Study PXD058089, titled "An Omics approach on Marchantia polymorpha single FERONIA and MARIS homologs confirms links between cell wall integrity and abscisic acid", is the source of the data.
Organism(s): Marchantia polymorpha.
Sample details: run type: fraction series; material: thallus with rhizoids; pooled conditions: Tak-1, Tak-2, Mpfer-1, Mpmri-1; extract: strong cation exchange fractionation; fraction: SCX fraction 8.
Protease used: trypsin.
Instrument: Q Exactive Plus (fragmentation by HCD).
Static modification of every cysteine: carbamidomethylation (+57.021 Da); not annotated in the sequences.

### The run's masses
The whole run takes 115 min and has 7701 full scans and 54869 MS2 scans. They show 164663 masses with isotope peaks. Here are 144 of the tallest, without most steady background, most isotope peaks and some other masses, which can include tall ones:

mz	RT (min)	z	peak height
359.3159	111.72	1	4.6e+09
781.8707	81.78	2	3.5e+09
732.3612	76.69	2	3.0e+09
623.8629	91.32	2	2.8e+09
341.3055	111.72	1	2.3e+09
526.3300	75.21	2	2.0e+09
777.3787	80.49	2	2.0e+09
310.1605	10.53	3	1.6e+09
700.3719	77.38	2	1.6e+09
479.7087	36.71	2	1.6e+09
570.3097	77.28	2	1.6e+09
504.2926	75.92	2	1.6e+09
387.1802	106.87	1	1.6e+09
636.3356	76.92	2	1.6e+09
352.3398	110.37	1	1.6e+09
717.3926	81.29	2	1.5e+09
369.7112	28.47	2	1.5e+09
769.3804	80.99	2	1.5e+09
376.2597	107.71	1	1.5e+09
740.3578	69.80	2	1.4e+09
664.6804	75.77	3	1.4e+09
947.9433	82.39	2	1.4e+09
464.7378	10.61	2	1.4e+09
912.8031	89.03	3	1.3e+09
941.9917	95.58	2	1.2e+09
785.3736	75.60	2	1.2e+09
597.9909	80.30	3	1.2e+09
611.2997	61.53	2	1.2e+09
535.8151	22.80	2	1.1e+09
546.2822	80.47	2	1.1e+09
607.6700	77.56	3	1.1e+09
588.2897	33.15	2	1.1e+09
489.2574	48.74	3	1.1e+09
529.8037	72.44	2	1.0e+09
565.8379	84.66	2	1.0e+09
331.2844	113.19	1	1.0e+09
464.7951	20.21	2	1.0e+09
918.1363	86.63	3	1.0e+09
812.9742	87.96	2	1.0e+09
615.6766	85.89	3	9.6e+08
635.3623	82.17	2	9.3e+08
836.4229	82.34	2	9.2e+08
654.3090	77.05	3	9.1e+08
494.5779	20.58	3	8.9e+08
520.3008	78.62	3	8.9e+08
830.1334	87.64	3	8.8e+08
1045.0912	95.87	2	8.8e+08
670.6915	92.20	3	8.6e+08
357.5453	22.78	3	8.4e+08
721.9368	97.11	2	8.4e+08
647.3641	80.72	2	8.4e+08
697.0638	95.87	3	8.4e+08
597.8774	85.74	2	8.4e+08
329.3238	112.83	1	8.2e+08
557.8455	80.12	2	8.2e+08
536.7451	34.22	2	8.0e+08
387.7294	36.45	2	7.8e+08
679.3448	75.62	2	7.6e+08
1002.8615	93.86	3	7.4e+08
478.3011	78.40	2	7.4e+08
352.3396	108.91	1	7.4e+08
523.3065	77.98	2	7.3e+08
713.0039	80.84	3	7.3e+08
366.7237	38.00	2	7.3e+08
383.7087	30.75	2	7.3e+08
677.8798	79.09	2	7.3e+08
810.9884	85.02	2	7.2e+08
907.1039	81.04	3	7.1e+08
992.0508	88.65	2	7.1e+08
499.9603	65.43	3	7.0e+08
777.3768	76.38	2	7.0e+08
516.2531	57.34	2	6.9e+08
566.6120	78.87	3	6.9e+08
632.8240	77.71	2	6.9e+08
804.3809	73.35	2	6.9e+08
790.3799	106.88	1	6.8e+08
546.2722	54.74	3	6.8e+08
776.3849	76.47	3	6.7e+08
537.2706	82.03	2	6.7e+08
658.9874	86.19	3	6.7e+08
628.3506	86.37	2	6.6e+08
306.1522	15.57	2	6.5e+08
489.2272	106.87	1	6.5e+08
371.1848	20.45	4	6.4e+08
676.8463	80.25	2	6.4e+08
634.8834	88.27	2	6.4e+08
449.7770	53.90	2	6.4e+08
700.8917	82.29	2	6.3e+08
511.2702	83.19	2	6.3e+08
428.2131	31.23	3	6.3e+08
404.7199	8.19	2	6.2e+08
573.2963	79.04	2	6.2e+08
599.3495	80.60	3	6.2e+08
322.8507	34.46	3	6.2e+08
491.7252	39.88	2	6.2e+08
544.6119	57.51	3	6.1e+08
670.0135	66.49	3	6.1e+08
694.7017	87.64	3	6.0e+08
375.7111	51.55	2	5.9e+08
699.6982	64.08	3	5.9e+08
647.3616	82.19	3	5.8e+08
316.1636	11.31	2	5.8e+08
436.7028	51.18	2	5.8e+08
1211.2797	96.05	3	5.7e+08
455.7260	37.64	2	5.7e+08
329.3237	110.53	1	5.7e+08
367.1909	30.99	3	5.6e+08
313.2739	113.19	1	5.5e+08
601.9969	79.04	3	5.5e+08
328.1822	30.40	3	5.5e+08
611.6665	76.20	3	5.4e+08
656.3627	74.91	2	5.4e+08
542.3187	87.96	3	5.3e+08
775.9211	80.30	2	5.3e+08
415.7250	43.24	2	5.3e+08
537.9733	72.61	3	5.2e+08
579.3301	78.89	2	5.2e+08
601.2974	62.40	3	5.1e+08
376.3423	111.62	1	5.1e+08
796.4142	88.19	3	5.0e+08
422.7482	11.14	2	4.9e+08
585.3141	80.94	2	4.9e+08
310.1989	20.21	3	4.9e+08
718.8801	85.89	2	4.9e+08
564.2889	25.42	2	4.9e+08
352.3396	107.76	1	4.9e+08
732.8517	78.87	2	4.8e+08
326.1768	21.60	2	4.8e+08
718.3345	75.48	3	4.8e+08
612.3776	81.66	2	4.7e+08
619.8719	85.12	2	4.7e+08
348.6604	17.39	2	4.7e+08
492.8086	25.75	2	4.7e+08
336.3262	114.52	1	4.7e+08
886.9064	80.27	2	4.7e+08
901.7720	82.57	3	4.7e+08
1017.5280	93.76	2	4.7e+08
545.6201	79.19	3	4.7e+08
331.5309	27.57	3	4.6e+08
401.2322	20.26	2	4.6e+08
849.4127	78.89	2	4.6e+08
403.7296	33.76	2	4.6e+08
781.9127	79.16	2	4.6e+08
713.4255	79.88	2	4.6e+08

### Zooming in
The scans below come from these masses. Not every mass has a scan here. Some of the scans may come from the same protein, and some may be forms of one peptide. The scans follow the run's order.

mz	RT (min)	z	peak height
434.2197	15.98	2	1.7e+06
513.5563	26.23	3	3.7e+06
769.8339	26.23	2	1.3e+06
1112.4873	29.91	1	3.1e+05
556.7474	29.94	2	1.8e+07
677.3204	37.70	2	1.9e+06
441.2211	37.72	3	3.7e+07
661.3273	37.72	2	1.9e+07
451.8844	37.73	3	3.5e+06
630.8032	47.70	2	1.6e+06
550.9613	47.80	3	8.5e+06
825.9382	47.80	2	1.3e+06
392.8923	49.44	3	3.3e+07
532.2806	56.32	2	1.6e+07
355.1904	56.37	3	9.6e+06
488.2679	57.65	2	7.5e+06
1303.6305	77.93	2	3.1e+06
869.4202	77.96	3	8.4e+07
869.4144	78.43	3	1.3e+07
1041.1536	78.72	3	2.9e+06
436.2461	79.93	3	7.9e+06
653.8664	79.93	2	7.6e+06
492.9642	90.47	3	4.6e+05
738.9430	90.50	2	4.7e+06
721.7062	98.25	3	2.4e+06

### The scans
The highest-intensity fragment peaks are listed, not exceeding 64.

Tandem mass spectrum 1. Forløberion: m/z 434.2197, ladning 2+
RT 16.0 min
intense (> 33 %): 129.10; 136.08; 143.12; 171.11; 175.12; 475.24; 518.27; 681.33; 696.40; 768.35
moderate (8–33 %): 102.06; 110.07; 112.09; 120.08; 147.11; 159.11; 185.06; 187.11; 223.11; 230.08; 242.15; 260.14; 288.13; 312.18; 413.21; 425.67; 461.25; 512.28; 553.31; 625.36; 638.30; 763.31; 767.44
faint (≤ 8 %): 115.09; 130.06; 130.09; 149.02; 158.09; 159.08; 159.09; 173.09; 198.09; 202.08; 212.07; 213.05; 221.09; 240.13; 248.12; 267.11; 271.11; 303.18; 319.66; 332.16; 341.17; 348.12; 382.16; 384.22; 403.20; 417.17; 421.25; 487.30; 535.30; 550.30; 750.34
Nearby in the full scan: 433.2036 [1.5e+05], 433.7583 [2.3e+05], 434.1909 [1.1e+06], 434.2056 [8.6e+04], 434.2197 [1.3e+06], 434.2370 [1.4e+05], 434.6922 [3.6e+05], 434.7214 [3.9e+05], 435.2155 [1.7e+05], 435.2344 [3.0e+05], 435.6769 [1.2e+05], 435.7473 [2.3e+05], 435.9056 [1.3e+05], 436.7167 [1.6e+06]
Peak identities:
175.12 y1
303.18 y3
461.25 y5
518.27 y6
681.33 y7
341.17 y7²⁺
187.11 b2
158.09 y1-NH3
750.34 y8-H2O
332.16 b3-H2O
159.11 a2
112.09 imm R-NH3
136.08 imm Y
Match: VSYGGTGAR
Confidence: near certain
Other possibilities: n/a
Source protein: CCHC-type domain-containing protein (Mp_1g02250, A0AAF6AKN3)
Probably co-isolated: VAALVHEK (2+, m/z 433.76): y1 147.11, b2 171.11, b3 242.15, y3 413.21, y4 512.28, y5 625.36, y6 696.40, y7 767.44

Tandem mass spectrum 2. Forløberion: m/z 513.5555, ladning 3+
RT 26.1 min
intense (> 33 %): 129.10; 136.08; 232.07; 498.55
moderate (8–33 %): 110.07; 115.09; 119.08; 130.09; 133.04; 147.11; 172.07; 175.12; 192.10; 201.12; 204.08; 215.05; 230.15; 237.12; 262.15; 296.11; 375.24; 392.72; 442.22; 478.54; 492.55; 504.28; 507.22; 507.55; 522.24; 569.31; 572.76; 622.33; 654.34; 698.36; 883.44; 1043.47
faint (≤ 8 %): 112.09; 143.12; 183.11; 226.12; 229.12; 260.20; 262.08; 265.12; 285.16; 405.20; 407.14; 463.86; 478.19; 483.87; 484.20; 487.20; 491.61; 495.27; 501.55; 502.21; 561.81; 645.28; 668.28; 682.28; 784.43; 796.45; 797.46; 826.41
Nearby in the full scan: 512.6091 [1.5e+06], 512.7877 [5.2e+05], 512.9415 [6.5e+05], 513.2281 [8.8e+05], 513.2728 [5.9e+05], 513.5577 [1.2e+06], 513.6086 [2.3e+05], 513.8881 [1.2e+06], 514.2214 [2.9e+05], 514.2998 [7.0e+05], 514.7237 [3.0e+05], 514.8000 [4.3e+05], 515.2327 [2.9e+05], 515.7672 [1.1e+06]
Peak identities:
175.12 y1
262.15 y2
375.24 y3
569.31 y5
698.36 y6
826.41 y7
883.44 y8
442.22 y8²⁺
1043.47 y9
522.24 y9²⁺
572.76 y10²⁺
232.07 b2
495.27 y4-NH3
405.20 y7-NH3²⁺
645.28 y11-H2O²⁺
204.08 a2
507.55 precursor-H2O³⁺
110.07 imm H
112.09 imm R-NH3
133.04 imm C(cam)
136.08 imm Y
Match: ACYTCGQEGHISR
Confidence: near certain
Other possibilities: n/a
Source protein: CCHC-type domain-containing protein (Mp_1g02250, A0AAF6AKN3)

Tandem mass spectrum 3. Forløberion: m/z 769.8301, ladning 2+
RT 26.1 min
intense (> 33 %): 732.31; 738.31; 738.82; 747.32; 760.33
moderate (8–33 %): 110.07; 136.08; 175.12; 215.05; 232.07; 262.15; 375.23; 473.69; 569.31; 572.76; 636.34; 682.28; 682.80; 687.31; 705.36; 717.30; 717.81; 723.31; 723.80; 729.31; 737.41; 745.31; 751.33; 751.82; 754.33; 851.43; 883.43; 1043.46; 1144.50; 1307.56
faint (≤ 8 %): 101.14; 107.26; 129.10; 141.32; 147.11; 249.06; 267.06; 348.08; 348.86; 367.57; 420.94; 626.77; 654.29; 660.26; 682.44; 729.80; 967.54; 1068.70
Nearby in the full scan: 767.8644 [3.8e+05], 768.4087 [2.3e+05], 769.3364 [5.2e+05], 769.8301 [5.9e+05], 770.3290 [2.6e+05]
Same neutral mass as scan 2, at another charge and at about the same time. The peaks in common include scan 2's b2, y1, y2, y3, y5, y8, y9 and y10²⁺.
Peak identities:
175.12 y1
262.15 y2
375.23 y3
569.31 y5
883.43 y8
1043.46 y9
1144.50 y10
572.76 y10²⁺
1307.56 y11
654.29 y11²⁺
232.07 b2
110.07 imm H
136.08 imm Y
Match: ACYTCGQEGHISR
Confidence: near certain
Other possibilities: n/a
Source protein: CCHC-type domain-containing protein (Mp_1g02250, A0AAF6AKN3)

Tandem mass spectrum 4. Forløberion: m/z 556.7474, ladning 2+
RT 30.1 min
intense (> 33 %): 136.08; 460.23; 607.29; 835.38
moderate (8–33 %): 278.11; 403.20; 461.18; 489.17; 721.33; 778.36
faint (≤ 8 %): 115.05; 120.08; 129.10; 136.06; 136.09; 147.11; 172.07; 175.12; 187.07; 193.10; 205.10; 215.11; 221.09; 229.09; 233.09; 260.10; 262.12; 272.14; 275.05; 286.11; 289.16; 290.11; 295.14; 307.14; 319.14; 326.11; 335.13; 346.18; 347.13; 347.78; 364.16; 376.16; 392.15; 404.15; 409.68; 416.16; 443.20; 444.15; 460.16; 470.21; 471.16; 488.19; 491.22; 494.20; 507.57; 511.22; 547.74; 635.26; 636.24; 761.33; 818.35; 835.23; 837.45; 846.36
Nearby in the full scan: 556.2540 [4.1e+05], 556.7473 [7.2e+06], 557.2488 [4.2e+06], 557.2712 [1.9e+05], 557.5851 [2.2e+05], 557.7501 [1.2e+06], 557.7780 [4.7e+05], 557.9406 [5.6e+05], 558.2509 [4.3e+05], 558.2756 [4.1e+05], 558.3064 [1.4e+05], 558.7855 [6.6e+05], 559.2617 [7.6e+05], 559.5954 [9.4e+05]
Peak identities:
175.12 y1
289.16 y3
346.18 y4
403.20 y5
460.23 y6
607.29 y7
721.33 y8
778.36 y9
835.38 y10
115.05 b2
278.11 b3
335.13 b4
392.15 b5
215.11 y2-NH3
272.14 y3-NH3
443.20 y6-NH3
761.33 y9-NH3
818.35 y10-NH3
409.68 y10-NH3²⁺
260.10 b3-H2O
488.19 b6-H2O
489.17 b6-NH3
635.26 b7-H2O
636.24 b7-NH3
307.14 a4
364.16 a5
547.74 precursor-H2O²⁺
172.07 internal GN
193.10 internal GY-CO
205.10 internal FG
221.09 internal GY
229.09 internal GGN
262.12 internal NF
319.14 internal GNF
376.16 internal GGNF
120.08 imm F
136.08 imm Y
Match: GGYGGNFGGGGGR
Confidence: near certain
Other possibilities: n/a
Source protein: CCHC-type domain-containing protein (Mp_1g02250, A0AAF6AKN3)

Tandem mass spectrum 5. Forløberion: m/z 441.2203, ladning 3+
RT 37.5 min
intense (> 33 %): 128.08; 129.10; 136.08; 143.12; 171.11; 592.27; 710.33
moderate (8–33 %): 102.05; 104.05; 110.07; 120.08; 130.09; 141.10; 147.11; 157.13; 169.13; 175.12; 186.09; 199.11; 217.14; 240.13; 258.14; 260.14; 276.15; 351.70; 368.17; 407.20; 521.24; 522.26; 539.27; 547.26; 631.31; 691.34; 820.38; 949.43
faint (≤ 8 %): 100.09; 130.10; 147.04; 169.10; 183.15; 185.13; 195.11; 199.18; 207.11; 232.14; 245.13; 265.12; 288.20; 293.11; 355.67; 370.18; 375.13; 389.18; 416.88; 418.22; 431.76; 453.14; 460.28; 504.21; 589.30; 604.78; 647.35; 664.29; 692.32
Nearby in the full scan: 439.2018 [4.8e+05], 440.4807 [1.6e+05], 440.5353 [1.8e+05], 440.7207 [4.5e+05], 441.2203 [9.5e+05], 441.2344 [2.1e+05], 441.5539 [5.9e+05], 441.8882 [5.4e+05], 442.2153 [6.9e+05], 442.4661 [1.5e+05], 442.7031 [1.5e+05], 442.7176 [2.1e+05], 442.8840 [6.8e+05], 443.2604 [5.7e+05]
Peak identities:
147.11 y1
276.15 y2
407.20 y3
521.24 y4
592.27 y5
691.34 y6
820.38 y7
949.43 y8
539.27 y9²⁺
604.78 y10²⁺
245.13 b2
631.31 b5
129.10 y1-H2O
130.09 y1-NH3
258.14 y2-H2O
389.18 y3-H2O
504.21 y4-NH3
217.14 a2
375.13 internal NME
102.05 imm E
104.05 imm M
Match: LMKEEVANMEK
Confidence: near certain
Other possibilities: n/a
Source protein: CCHC-type domain-containing protein (Mp_1g02250, A0AAF6AKN3)

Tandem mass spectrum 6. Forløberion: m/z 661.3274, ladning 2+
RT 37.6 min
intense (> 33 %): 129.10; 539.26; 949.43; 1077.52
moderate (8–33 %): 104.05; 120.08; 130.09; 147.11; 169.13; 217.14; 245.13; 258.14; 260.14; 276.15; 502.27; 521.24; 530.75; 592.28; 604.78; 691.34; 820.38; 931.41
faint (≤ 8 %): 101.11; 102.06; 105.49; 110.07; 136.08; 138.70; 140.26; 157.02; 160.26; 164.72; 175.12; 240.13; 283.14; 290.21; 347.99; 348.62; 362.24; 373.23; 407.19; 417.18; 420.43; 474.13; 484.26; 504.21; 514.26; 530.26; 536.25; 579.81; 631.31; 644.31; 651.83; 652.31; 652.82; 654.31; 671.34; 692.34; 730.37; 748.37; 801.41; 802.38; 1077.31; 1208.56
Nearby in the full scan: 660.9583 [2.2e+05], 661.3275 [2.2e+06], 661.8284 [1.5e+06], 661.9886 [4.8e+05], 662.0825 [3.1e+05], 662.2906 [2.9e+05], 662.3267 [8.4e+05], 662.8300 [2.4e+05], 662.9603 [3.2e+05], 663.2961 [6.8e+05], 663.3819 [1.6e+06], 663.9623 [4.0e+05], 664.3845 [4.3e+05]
The same neutral mass as scan 5, in a different charge state and at about the same time. Shared peaks include that scan's y3, y4, y5, y6, y7, y8, y9²⁺ and y10²⁺.
Peak identities:
147.11 y1
276.15 y2
407.19 y3
521.24 y4
592.28 y5
691.34 y6
820.38 y7
949.43 y8
1077.52 y9
539.26 y9²⁺
1208.56 y10
604.78 y10²⁺
245.13 b2
373.23 b3
502.27 b4
631.31 b5
730.37 b6
801.41 b7
129.10 y1-H2O
130.09 y1-NH3
258.14 y2-H2O
504.21 y4-NH3
802.38 y7-H2O
931.41 y8-H2O
530.26 y9-H2O²⁺
530.75 y9-NH3²⁺
484.26 b4-H2O
217.14 a2
652.31 precursor-H2O²⁺
652.82 precursor-NH3²⁺
260.14 internal MK
101.11 imm K
102.06 imm E
104.05 imm M
Match: LMKEEVANMEK
Confidence: near certain
Other possibilities: n/a
Source protein: CCHC-type domain-containing protein (Mp_1g02250, A0AAF6AKN3)

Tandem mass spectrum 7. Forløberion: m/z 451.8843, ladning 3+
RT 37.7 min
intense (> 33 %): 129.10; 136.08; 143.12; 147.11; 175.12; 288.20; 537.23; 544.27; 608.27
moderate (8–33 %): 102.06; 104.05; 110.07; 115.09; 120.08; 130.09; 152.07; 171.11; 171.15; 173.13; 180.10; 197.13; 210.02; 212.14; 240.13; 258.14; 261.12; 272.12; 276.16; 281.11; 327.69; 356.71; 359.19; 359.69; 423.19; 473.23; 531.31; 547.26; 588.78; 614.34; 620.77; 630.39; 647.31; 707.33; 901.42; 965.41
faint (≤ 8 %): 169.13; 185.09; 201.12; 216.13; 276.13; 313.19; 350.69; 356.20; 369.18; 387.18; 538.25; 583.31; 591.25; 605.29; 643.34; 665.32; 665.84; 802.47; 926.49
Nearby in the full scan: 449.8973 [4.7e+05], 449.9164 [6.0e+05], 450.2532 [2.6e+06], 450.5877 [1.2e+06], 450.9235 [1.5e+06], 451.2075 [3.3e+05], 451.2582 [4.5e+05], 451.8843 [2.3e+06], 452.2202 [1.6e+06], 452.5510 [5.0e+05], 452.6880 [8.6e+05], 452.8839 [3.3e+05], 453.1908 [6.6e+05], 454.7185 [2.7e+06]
Peak identities:
147.11 y1
423.19 y3
537.23 y4
608.27 y5
707.33 y6
965.41 y8
547.26 y9²⁺
620.77 y10²⁺
261.12 b2
647.31 b5
129.10 y1-H2O
130.09 y1-NH3
258.14 y2-H2O
359.19 y3-CH4SO
473.23 y4-CH4SO
544.27 y5-CH4SO
591.25 y5-NH3
643.34 y6-CH4SO
901.42 y8-CH4SO
588.78 y10-CH4SO²⁺
197.13 b2-CH4SO
583.31 b5-CH4SO
369.18 internal KEE-H2O
387.18 internal KEE
102.06 imm E
104.05 imm M
Match: LM(+15.99)KEEVANM(+15.99)EK
Confidence: near certain
Other possibilities: n/a
Source protein: CCHC-type domain-containing protein (Mp_1g02250, A0AAF6AKN3)

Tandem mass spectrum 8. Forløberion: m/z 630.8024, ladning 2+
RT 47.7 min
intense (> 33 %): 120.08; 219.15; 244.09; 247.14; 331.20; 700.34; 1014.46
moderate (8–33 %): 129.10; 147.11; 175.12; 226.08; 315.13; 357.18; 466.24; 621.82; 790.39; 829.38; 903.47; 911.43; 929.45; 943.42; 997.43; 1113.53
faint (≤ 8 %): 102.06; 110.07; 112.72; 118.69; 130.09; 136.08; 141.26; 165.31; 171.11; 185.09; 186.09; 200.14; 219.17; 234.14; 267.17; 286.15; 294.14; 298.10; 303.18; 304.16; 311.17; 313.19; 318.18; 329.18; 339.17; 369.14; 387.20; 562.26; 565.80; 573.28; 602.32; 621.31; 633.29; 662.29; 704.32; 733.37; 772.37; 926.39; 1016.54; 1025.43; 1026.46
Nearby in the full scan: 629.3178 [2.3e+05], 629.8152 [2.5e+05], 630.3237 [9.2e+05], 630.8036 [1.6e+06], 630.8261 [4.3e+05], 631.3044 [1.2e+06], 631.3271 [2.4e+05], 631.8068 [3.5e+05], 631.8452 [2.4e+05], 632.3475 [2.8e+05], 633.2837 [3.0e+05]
Peak identities:
175.12 y1
303.18 y2
466.24 y3
700.34 y5
829.38 y6
943.42 y7
1014.46 y8
1113.53 y9
247.14 b2
318.18 b3
286.15 y2-NH3
926.39 y7-NH3
997.43 y8-NH3
219.15 a2
171.11 internal VA
186.09 internal AN
226.08 internal NE-H2O
244.09 internal NE
315.13 internal ANE
102.06 imm E
120.08 imm F
136.08 imm Y
Match: FVANEAYYQR
Confidence: near certain
Other possibilities: n/a
Source protein: AAA+ ATPase domain-containing protein (AXG93_2376s1000, A0A176VDQ0)

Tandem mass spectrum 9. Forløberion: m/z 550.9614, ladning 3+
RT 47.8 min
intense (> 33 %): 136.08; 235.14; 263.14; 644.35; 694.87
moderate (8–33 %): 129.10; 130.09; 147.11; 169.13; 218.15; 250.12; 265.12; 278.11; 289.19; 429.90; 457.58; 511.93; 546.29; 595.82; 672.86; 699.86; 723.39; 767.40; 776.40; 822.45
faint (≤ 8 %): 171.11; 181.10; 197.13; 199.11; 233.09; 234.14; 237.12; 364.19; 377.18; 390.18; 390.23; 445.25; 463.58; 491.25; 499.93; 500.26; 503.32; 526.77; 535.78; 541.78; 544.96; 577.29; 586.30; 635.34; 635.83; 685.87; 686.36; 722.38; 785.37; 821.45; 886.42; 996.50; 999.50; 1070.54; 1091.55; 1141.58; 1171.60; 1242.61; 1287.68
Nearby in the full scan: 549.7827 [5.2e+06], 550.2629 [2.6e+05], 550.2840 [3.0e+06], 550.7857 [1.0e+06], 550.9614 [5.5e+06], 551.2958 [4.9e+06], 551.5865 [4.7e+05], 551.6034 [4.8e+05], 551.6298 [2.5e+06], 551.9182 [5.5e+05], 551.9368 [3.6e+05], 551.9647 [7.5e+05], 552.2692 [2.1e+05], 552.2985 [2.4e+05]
Peak identities:
147.11 y1
218.15 y2
289.19 y3
390.23 y4
503.32 y5
445.25 y8²⁺
546.29 y10²⁺
595.82 y11²⁺
1287.68 y12
644.35 y12²⁺
429.90 y12³⁺
694.87 y13²⁺
463.58 y13³⁺
776.40 y14²⁺
263.14 b2
364.19 b3
129.10 y1-H2O
130.09 y1-NH3
635.34 y12-H2O²⁺
635.83 y12-NH3²⁺
685.87 y13-H2O²⁺
686.36 y13-NH3²⁺
767.40 y14-H2O²⁺
235.14 a2
544.96 precursor-H2O³⁺
169.13 internal PV-CO
171.11 internal TP-CO
181.10 internal TP-H2O
197.13 internal PV
199.11 internal TP
237.12 internal YT-CO
265.12 internal YT
136.08 imm Y
Match: VYTPVSDRTEITAAK
Confidence: near certain
Other possibilities: n/a
Source protein: Citrate synthase (AXG93_1433s1090, A0A176WA80)

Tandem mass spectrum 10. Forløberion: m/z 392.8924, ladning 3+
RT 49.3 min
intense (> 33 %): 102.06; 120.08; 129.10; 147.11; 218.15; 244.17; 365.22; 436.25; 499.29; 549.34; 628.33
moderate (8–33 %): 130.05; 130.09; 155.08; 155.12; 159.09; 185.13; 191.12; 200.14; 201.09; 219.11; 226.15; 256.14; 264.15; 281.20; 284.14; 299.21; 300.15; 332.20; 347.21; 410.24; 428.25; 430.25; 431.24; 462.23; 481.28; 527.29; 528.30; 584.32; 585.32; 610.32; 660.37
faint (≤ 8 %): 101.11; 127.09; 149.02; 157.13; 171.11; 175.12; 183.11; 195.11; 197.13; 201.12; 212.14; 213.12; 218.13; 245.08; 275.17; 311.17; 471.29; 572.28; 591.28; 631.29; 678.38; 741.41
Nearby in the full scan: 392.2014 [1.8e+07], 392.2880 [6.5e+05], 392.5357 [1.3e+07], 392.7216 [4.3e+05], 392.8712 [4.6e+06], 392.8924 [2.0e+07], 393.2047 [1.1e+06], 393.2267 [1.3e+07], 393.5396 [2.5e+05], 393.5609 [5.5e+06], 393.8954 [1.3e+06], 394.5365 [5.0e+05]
Peak identities:
147.11 y1
218.15 y2
365.22 y3
183.11 y3²⁺
436.25 y4
549.34 y5
275.17 y5²⁺
678.38 y6
200.14 b2
299.21 b3
428.25 b4
499.29 b5
628.33 b6
741.41 b7
129.10 y1-H2O
130.09 y1-NH3
201.12 y2-NH3
660.37 y6-H2O
281.20 b3-H2O
410.24 b4-H2O
481.28 b5-H2O
610.32 b6-H2O
101.11 a1
471.29 a5
157.13 internal LA-CO
171.11 internal AV
185.13 internal LA
191.12 internal AF-CO
201.09 internal EA
219.11 internal AF
300.15 internal AVE
332.20 internal LAF
102.06 imm E
120.08 imm F
Match: KAVEAELAFAK
Confidence: near certain
Other possibilities: n/a
Source protein: CCHC-type domain-containing protein (Mp_1g02250, A0AAF6AKN3)
Probably co-isolated: KAFDEGPWPK (3+, m/z 392.20): y2 244.17, b3 347.21, y3 430.25, b4 462.23, y4 527.29, y5 584.32, b5 591.28

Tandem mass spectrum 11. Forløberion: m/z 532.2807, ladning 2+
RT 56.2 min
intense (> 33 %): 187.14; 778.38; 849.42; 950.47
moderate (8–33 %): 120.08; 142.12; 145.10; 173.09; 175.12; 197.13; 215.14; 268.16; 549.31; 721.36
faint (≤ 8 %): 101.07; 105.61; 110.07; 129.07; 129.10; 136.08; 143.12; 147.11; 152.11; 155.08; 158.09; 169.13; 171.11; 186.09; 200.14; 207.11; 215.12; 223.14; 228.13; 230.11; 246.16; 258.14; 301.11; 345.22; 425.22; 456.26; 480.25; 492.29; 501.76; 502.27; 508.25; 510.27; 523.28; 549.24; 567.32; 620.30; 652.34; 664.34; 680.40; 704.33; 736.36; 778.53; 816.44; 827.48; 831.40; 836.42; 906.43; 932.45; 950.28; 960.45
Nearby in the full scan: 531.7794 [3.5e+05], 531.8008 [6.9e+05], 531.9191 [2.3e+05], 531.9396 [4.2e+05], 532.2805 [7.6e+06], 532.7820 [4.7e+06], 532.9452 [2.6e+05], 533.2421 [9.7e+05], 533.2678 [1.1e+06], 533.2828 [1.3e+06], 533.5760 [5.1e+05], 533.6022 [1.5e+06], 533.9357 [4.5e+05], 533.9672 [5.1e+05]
Peak identities:
175.12 y1
345.22 y3
492.29 y4
549.31 y5
664.34 y6
721.36 y7
778.38 y8
849.42 y9
425.22 y9²⁺
950.47 y10
215.14 b2
158.09 y1-NH3
704.33 y7-NH3
831.40 y9-H2O
932.45 y10-H2O
197.13 b2-H2O
268.16 b3-H2O
187.14 a2
523.28 precursor-H2O²⁺
101.07 internal AG-CO
129.07 internal AG
143.12 internal GL-CO
145.10 internal TA-CO
155.08 internal TA-H2O
171.11 internal GL
173.09 internal TA
186.09 internal AGG
230.11 internal TAG
301.11 internal AGGD
120.08 imm F
Match: ITAGGDGFGLR
Confidence: near certain
Other possibilities: n/a
Source protein: Citrate synthase (AXG93_1433s1090, A0A176WA80)

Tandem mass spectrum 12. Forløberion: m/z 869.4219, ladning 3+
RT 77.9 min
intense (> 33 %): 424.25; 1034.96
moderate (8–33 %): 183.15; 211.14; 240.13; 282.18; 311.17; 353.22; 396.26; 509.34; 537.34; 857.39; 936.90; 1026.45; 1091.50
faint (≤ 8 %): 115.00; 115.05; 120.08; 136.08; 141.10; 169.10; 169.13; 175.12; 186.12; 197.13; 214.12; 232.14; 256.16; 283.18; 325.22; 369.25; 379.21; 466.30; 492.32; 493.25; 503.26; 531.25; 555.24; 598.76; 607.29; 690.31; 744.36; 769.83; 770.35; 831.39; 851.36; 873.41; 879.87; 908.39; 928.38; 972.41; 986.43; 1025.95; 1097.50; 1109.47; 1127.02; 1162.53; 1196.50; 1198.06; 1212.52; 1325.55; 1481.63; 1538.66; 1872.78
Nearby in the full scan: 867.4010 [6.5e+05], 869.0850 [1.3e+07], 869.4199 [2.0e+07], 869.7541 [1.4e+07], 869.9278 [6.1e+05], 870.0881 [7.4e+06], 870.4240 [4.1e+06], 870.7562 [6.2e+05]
Peak identities:
175.12 y1
232.14 y2
379.21 y3
493.25 y4
607.29 y5
857.39 y7
972.41 y8
1109.47 y9
555.24 y9²⁺
1196.50 y10
598.76 y10²⁺
1325.55 y11
1481.63 y13
1538.66 y14
769.83 y14²⁺
851.36 y15²⁺
879.87 y16²⁺
908.39 y17²⁺
1872.78 y18
936.90 y18²⁺
986.43 y19²⁺
1034.96 y20²⁺
1091.50 y21²⁺
1127.02 y22²⁺
1162.53 y23²⁺
1198.06 y24²⁺
831.39 y25³⁺
211.14 b2
282.18 b3
353.22 b4
424.25 b5
537.34 b6
928.38 y18-NH3²⁺
1025.95 y20-H2O²⁺
1026.45 y20-NH3²⁺
183.15 a2
325.22 a4
396.26 a5
509.34 a6
115.05 internal GG
141.10 internal PA-CO
169.10 internal PA
169.13 internal PV-CO
197.13 internal PV
214.12 internal AAA
240.13 internal PAA
256.16 internal AAL
311.17 internal PAAA
531.25 internal PVGGGY
120.08 imm F
136.08 imm Y
Match: LPAAALPVGGGYGGVESHDSYNNFGR picked at isotope +1
Confidence: near certain
Other possibilities: n/a
Source protein: CCHC-type domain-containing protein (Mp_1g02250, A0AAF6AKN3)

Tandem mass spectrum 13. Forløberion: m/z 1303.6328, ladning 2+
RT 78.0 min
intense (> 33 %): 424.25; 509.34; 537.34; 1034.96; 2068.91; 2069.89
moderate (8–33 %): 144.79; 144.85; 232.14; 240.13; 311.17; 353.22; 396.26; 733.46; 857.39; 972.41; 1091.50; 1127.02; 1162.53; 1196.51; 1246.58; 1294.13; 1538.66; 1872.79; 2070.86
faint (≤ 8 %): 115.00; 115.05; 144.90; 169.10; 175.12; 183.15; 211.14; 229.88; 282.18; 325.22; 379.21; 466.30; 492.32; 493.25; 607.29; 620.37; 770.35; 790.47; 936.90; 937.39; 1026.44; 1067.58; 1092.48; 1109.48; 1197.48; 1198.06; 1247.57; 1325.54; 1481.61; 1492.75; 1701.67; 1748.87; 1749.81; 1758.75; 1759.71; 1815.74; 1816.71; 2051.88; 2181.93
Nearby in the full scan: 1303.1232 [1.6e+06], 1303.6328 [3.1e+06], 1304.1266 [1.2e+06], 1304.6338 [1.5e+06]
Peak identities:
175.12 y1
232.14 y2
379.21 y3
493.25 y4
607.29 y5
770.35 y6
857.39 y7
972.41 y8
1109.48 y9
1196.51 y10
1325.54 y11
1481.61 y13
1538.66 y14
1758.75 y16
1815.74 y17
1872.79 y18
936.90 y18²⁺
2068.91 y20
1034.96 y20²⁺
1091.50 y21²⁺
1127.02 y22²⁺
1162.53 y23²⁺
1198.06 y24²⁺
1246.58 y25²⁺
211.14 b2
282.18 b3
353.22 b4
424.25 b5
537.34 b6
733.46 b8
790.47 b9
1067.58 b12
1748.87 b19
2051.88 y20-NH3
1026.44 y20-NH3²⁺
183.15 a2
325.22 a4
396.26 a5
509.34 a6
1294.13 precursor-H2O²⁺
115.05 internal GG
169.10 internal PA
240.13 internal PAA
311.17 internal PAAA
Match: LPAAALPVGGGYGGVESHDSYNNFGR picked at isotope +1
Confidence: near certain
Other possibilities: n/a
Source protein: CCHC-type domain-containing protein (Mp_1g02250, A0AAF6AKN3)

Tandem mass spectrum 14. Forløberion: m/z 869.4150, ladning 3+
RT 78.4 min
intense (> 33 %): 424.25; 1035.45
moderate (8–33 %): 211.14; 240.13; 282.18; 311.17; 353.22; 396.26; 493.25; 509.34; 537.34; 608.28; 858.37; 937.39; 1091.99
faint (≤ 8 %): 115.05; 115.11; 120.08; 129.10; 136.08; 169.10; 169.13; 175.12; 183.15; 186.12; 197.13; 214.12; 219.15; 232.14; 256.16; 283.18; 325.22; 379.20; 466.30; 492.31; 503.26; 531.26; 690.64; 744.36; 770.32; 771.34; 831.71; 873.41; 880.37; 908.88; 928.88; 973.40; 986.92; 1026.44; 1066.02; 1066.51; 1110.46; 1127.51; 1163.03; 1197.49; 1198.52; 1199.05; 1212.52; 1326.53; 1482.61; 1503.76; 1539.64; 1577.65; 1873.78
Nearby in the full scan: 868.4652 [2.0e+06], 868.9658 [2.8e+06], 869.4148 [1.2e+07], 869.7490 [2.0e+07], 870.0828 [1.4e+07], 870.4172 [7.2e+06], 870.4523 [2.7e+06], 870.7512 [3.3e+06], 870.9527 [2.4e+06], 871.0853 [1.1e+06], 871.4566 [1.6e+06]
Peak identities:
175.12 y1
232.14 y2
493.25 y4
608.28 y5
771.34 y6
858.37 y7
973.40 y8
1110.46 y9
1197.49 y10
1326.53 y11
1482.61 y13
1539.64 y14
770.32 y14²⁺
880.37 y16²⁺
908.88 y17²⁺
1873.78 y18
937.39 y18²⁺
986.92 y19²⁺
1035.45 y20²⁺
1091.99 y21²⁺
1127.51 y22²⁺
1163.03 y23²⁺
211.14 b2
282.18 b3
353.22 b4
424.25 b5
537.34 b6
928.88 y18-NH3²⁺
1026.44 y20-H2O²⁺
183.15 a2
325.22 a4
396.26 a5
509.34 a6
115.05 internal GG
169.10 internal PA
169.13 internal PV-CO
197.13 internal PV
214.12 internal AAA
240.13 internal PAA
256.16 internal AAL
311.17 internal PAAA
531.26 internal PVGGGY
120.08 imm F
136.08 imm Y
Match: LPAAALPVGGGYGGVESHDSYN(+0.98)NFGR
Confidence: near certain
Other possibilities: n/a
Source protein: CCHC-type domain-containing protein (Mp_1g02250, A0AAF6AKN3)

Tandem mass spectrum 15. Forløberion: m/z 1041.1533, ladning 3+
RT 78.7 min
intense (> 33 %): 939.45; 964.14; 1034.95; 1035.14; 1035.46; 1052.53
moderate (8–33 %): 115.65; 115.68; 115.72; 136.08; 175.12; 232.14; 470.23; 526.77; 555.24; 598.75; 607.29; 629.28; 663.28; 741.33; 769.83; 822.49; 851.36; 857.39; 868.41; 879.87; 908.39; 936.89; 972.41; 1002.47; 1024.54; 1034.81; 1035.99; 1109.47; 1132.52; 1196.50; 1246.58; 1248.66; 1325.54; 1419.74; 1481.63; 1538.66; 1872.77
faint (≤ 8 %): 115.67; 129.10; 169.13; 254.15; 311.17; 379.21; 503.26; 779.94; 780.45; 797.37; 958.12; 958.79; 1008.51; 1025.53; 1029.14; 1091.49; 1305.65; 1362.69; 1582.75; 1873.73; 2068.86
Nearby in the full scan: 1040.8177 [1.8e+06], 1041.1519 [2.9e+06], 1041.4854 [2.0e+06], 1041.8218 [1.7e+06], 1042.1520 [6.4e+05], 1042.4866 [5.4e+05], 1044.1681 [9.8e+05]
Peak identities:
175.12 y1
232.14 y2
379.21 y3
607.29 y5
857.39 y7
972.41 y8
1109.47 y9
555.24 y9²⁺
1196.50 y10
598.75 y10²⁺
1325.54 y11
663.28 y11²⁺
1481.63 y13
741.33 y13²⁺
1538.66 y14
769.83 y14²⁺
851.36 y15²⁺
879.87 y16²⁺
908.39 y17²⁺
1872.77 y18
936.89 y18²⁺
1034.95 y20²⁺
1091.49 y21²⁺
1246.58 y25²⁺
964.14 y28³⁺
1002.47 y29³⁺
629.28 b5
797.37 b7
868.41 b8
939.45 b9
470.23 b9²⁺
1052.53 b10
526.77 b10²⁺
1248.66 b12
1305.65 b13
1362.69 b14
1419.74 b15
1132.52 b23²⁺
1024.54 a10
1034.81 precursor-H2O³⁺
1035.14 precursor-NH3³⁺
254.15 internal PVG
311.17 internal PAAA
136.08 imm Y
1035.46 y20²⁺ M+1
Match: DDERLPAAALPVGGGYGGVESHDSYNNFGR picked at isotope +1
Confidence: near certain
Other possibilities: n/a
Source protein: CCHC-type domain-containing protein (Mp_1g02250, A0AAF6AKN3)

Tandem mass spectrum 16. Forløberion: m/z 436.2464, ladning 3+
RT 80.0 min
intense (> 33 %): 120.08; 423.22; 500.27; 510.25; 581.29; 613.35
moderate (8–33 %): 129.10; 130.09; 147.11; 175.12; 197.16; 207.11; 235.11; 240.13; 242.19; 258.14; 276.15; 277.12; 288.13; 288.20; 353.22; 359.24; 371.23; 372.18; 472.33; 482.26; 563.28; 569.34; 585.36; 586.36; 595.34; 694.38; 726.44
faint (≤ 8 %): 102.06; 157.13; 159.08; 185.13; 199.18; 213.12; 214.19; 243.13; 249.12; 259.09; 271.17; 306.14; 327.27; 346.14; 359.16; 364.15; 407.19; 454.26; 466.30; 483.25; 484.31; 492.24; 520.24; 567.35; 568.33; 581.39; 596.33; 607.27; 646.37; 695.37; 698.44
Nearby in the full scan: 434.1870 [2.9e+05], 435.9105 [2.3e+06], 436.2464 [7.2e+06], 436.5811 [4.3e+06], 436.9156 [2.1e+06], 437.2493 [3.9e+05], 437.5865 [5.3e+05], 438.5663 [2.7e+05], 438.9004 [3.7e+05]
Peak identities:
147.11 y1
276.15 y2
423.22 y3
510.25 y4
581.29 y5
694.38 y6
242.19 b2
371.23 b3
500.27 b4
613.35 b5
726.44 b6
129.10 y1-H2O
130.09 y1-NH3
258.14 y2-H2O
492.24 y4-H2O
563.28 y5-H2O
353.22 b3-H2O
482.26 b4-H2O
595.34 b5-H2O
596.33 b5-NH3
214.19 a2
585.36 a5
698.44 a6
157.13 internal LA-CO
159.08 internal AS
185.13 internal LA
207.11 internal SF-CO
235.11 internal SF
243.13 internal LE
249.12 internal FE-CO
259.09 internal EE
277.12 internal FE
288.13 internal ASF-H2O
306.14 internal ASF
346.14 internal SFE-H2O
364.15 internal SFE
372.18 internal LEE
102.06 imm E
120.08 imm F
Match: KLEELLASFEK
Confidence: near certain
Other possibilities: n/a
Source protein: CCHC-type domain-containing protein (Mp_1g02250, A0AAF6AKN3)

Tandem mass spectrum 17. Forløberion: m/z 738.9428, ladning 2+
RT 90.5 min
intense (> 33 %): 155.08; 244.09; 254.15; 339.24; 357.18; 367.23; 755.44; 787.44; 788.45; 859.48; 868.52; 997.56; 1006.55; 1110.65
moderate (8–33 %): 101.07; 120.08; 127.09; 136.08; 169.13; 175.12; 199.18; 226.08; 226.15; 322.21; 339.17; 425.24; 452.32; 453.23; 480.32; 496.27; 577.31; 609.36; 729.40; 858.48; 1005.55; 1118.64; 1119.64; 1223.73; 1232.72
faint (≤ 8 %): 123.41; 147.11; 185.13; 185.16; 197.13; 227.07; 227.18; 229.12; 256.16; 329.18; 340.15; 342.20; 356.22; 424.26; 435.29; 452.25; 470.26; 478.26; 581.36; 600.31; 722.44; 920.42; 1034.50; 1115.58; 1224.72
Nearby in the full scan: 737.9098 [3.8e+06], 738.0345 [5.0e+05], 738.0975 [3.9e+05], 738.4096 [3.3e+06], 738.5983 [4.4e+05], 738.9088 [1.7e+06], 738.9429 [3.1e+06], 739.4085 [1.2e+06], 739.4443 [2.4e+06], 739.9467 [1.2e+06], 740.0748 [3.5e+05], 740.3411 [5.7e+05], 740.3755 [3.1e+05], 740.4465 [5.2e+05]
Peak identities:
175.12 y1
755.44 y6
868.52 y7
997.56 y8
1110.65 y9
1223.73 y10
155.08 b2
254.15 b3
367.23 b4
480.32 b5
609.36 b6
722.44 b7
127.09 a2
226.15 a3
339.24 a4
452.32 a5
581.36 a6
169.13 internal PV-CO
197.13 internal PV
199.18 internal II-CO
227.18 internal II
101.07 imm Q
Match: GPVIIELPLEQIR
Confidence: near certain
Other possibilities: n/a
Source protein: sulfiredoxin (Mp_4g01250, A0AAF6B543)
Probably co-isolated: QDLLFAPLGPTFR (2+, m/z 737.91): b2 244.09, b3 357.18, b4 470.26, y5 577.31, y7 787.44, y8 858.48, y9 1005.55, y10 1118.64

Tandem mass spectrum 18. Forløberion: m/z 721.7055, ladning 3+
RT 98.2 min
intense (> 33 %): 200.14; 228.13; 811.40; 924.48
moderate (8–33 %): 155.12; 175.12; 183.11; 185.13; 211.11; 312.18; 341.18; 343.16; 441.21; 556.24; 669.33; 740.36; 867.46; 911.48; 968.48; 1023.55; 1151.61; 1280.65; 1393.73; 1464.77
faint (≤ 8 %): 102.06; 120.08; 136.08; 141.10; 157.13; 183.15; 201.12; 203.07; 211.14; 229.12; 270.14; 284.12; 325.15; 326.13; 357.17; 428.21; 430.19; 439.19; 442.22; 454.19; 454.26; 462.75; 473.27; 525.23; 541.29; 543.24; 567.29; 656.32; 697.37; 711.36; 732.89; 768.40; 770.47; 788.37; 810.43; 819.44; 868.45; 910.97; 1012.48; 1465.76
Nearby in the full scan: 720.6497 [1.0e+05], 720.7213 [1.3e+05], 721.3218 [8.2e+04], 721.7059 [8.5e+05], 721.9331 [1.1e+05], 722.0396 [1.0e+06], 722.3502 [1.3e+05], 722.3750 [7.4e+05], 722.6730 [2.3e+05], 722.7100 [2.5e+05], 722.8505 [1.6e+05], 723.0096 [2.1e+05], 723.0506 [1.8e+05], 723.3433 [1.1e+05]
Peak identities:
175.12 y1
312.18 y2
441.21 y3
556.24 y4
669.33 y5
740.36 y6
811.40 y7
924.48 y8
462.75 y8²⁺
1023.55 y9
1151.61 y10
1280.65 y11
1393.73 y12
697.37 y12²⁺
1464.77 y13
732.89 y13²⁺
768.40 y14²⁺
867.46 y16²⁺
910.97 y17²⁺
968.48 y18²⁺
228.13 b2
343.16 b3
430.19 b4
1012.48 b10
810.43 y15-NH3²⁺
211.11 b2-NH3
325.15 b3-H2O
326.13 b3-NH3
200.14 a2
157.13 internal AL-CO
185.13 internal AL
201.12 internal LD-CO
203.07 internal DS
229.12 internal LD
270.14 internal PTA
341.18 internal PTAA
357.17 internal EQV
442.22 internal ALEQ
454.26 internal PTAAL
102.06 imm E
911.48 y17²⁺ M+1
Match: NLDSPTAALEQVLAALDEHR
Confidence: near certain
Other possibilities: n/a
Source protein: AAA+ ATPase domain-containing protein (AXG93_2376s1000, A0A176VDQ0)

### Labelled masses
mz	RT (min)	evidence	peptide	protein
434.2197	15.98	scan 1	VSYGGTGAR	CCHC-type domain-containing protein (A0AAF6AKN3)
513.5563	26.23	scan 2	ACYTCGQEGHISR	CCHC-type domain-containing protein (A0AAF6AKN3)
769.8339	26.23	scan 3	ACYTCGQEGHISR	CCHC-type domain-containing protein (A0AAF6AKN3)
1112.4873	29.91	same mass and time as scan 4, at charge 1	GGYGGNFGGGGGR	CCHC-type domain-containing protein (A0AAF6AKN3)
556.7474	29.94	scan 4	GGYGGNFGGGGGR	CCHC-type domain-containing protein (A0AAF6AKN3)
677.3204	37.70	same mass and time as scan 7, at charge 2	LM(+15.99)KEEVANM(+15.99)EK	CCHC-type domain-containing protein (A0AAF6AKN3)
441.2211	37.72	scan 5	LMKEEVANMEK	CCHC-type domain-containing protein (A0AAF6AKN3)
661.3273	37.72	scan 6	LMKEEVANMEK	CCHC-type domain-containing protein (A0AAF6AKN3)
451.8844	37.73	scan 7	LM(+15.99)KEEVANM(+15.99)EK	CCHC-type domain-containing protein (A0AAF6AKN3)
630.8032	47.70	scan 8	FVANEAYYQR	AAA+ ATPase domain-containing protein (A0A176VDQ0)
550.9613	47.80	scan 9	VYTPVSDRTEITAAK	Citrate synthase (A0A176WA80)
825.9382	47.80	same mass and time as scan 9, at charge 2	VYTPVSDRTEITAAK	Citrate synthase (A0A176WA80)
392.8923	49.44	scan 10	KAVEAELAFAK	CCHC-type domain-containing protein (A0AAF6AKN3)
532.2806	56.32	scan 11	ITAGGDGFGLR	Citrate synthase (A0A176WA80)
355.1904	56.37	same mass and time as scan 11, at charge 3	ITAGGDGFGLR	Citrate synthase (A0A176WA80)
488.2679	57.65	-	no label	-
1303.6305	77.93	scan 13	LPAAALPVGGGYGGVESHDSYNNFGR picked at isotope +1	CCHC-type domain-containing protein (A0AAF6AKN3)
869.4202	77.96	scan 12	LPAAALPVGGGYGGVESHDSYNNFGR picked at isotope +1	CCHC-type domain-containing protein (A0AAF6AKN3)
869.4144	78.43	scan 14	LPAAALPVGGGYGGVESHDSYN(+0.98)NFGR	CCHC-type domain-containing protein (A0AAF6AKN3)
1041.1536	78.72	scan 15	DDERLPAAALPVGGGYGGVESHDSYNNFGR picked at isotope +1	CCHC-type domain-containing protein (A0AAF6AKN3)
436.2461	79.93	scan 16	KLEELLASFEK	CCHC-type domain-containing protein (A0AAF6AKN3)
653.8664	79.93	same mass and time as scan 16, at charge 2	KLEELLASFEK	CCHC-type domain-containing protein (A0AAF6AKN3)
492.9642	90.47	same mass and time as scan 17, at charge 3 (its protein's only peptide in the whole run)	GPVIIELPLEQIR	sulfiredoxin (A0AAF6B543) (rests on one peptide)
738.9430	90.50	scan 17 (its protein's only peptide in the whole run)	GPVIIELPLEQIR	sulfiredoxin (A0AAF6B543) (rests on one peptide)
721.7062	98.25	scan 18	NLDSPTAALEQVLAALDEHR	AAA+ ATPase domain-containing protein (A0A176VDQ0)

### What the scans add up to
- Scans 1, 2, 3, 4, 5, 6, 7, 10, 12, 13, 14, 15 and 16: 8 peptides of CCHC-type domain-containing protein (Mp_1g02250, A0AAF6AKN3). These scans cover residues 84-94, 108-129, 149-178, 235-247, 252-264 and 330-338 of its 350 residues.
- Scans 8 and 18: 2 peptides of AAA+ ATPase domain-containing protein (AXG93_2376s1000, A0A176VDQ0). These scans cover residues 486-495 and 694-713 of its 914 residues.
- Scans 9 and 11: 2 peptides of Citrate synthase (AXG93_1433s1090, A0A176WA80). These scans cover residues 85-95 and 489-503 of its 528 residues.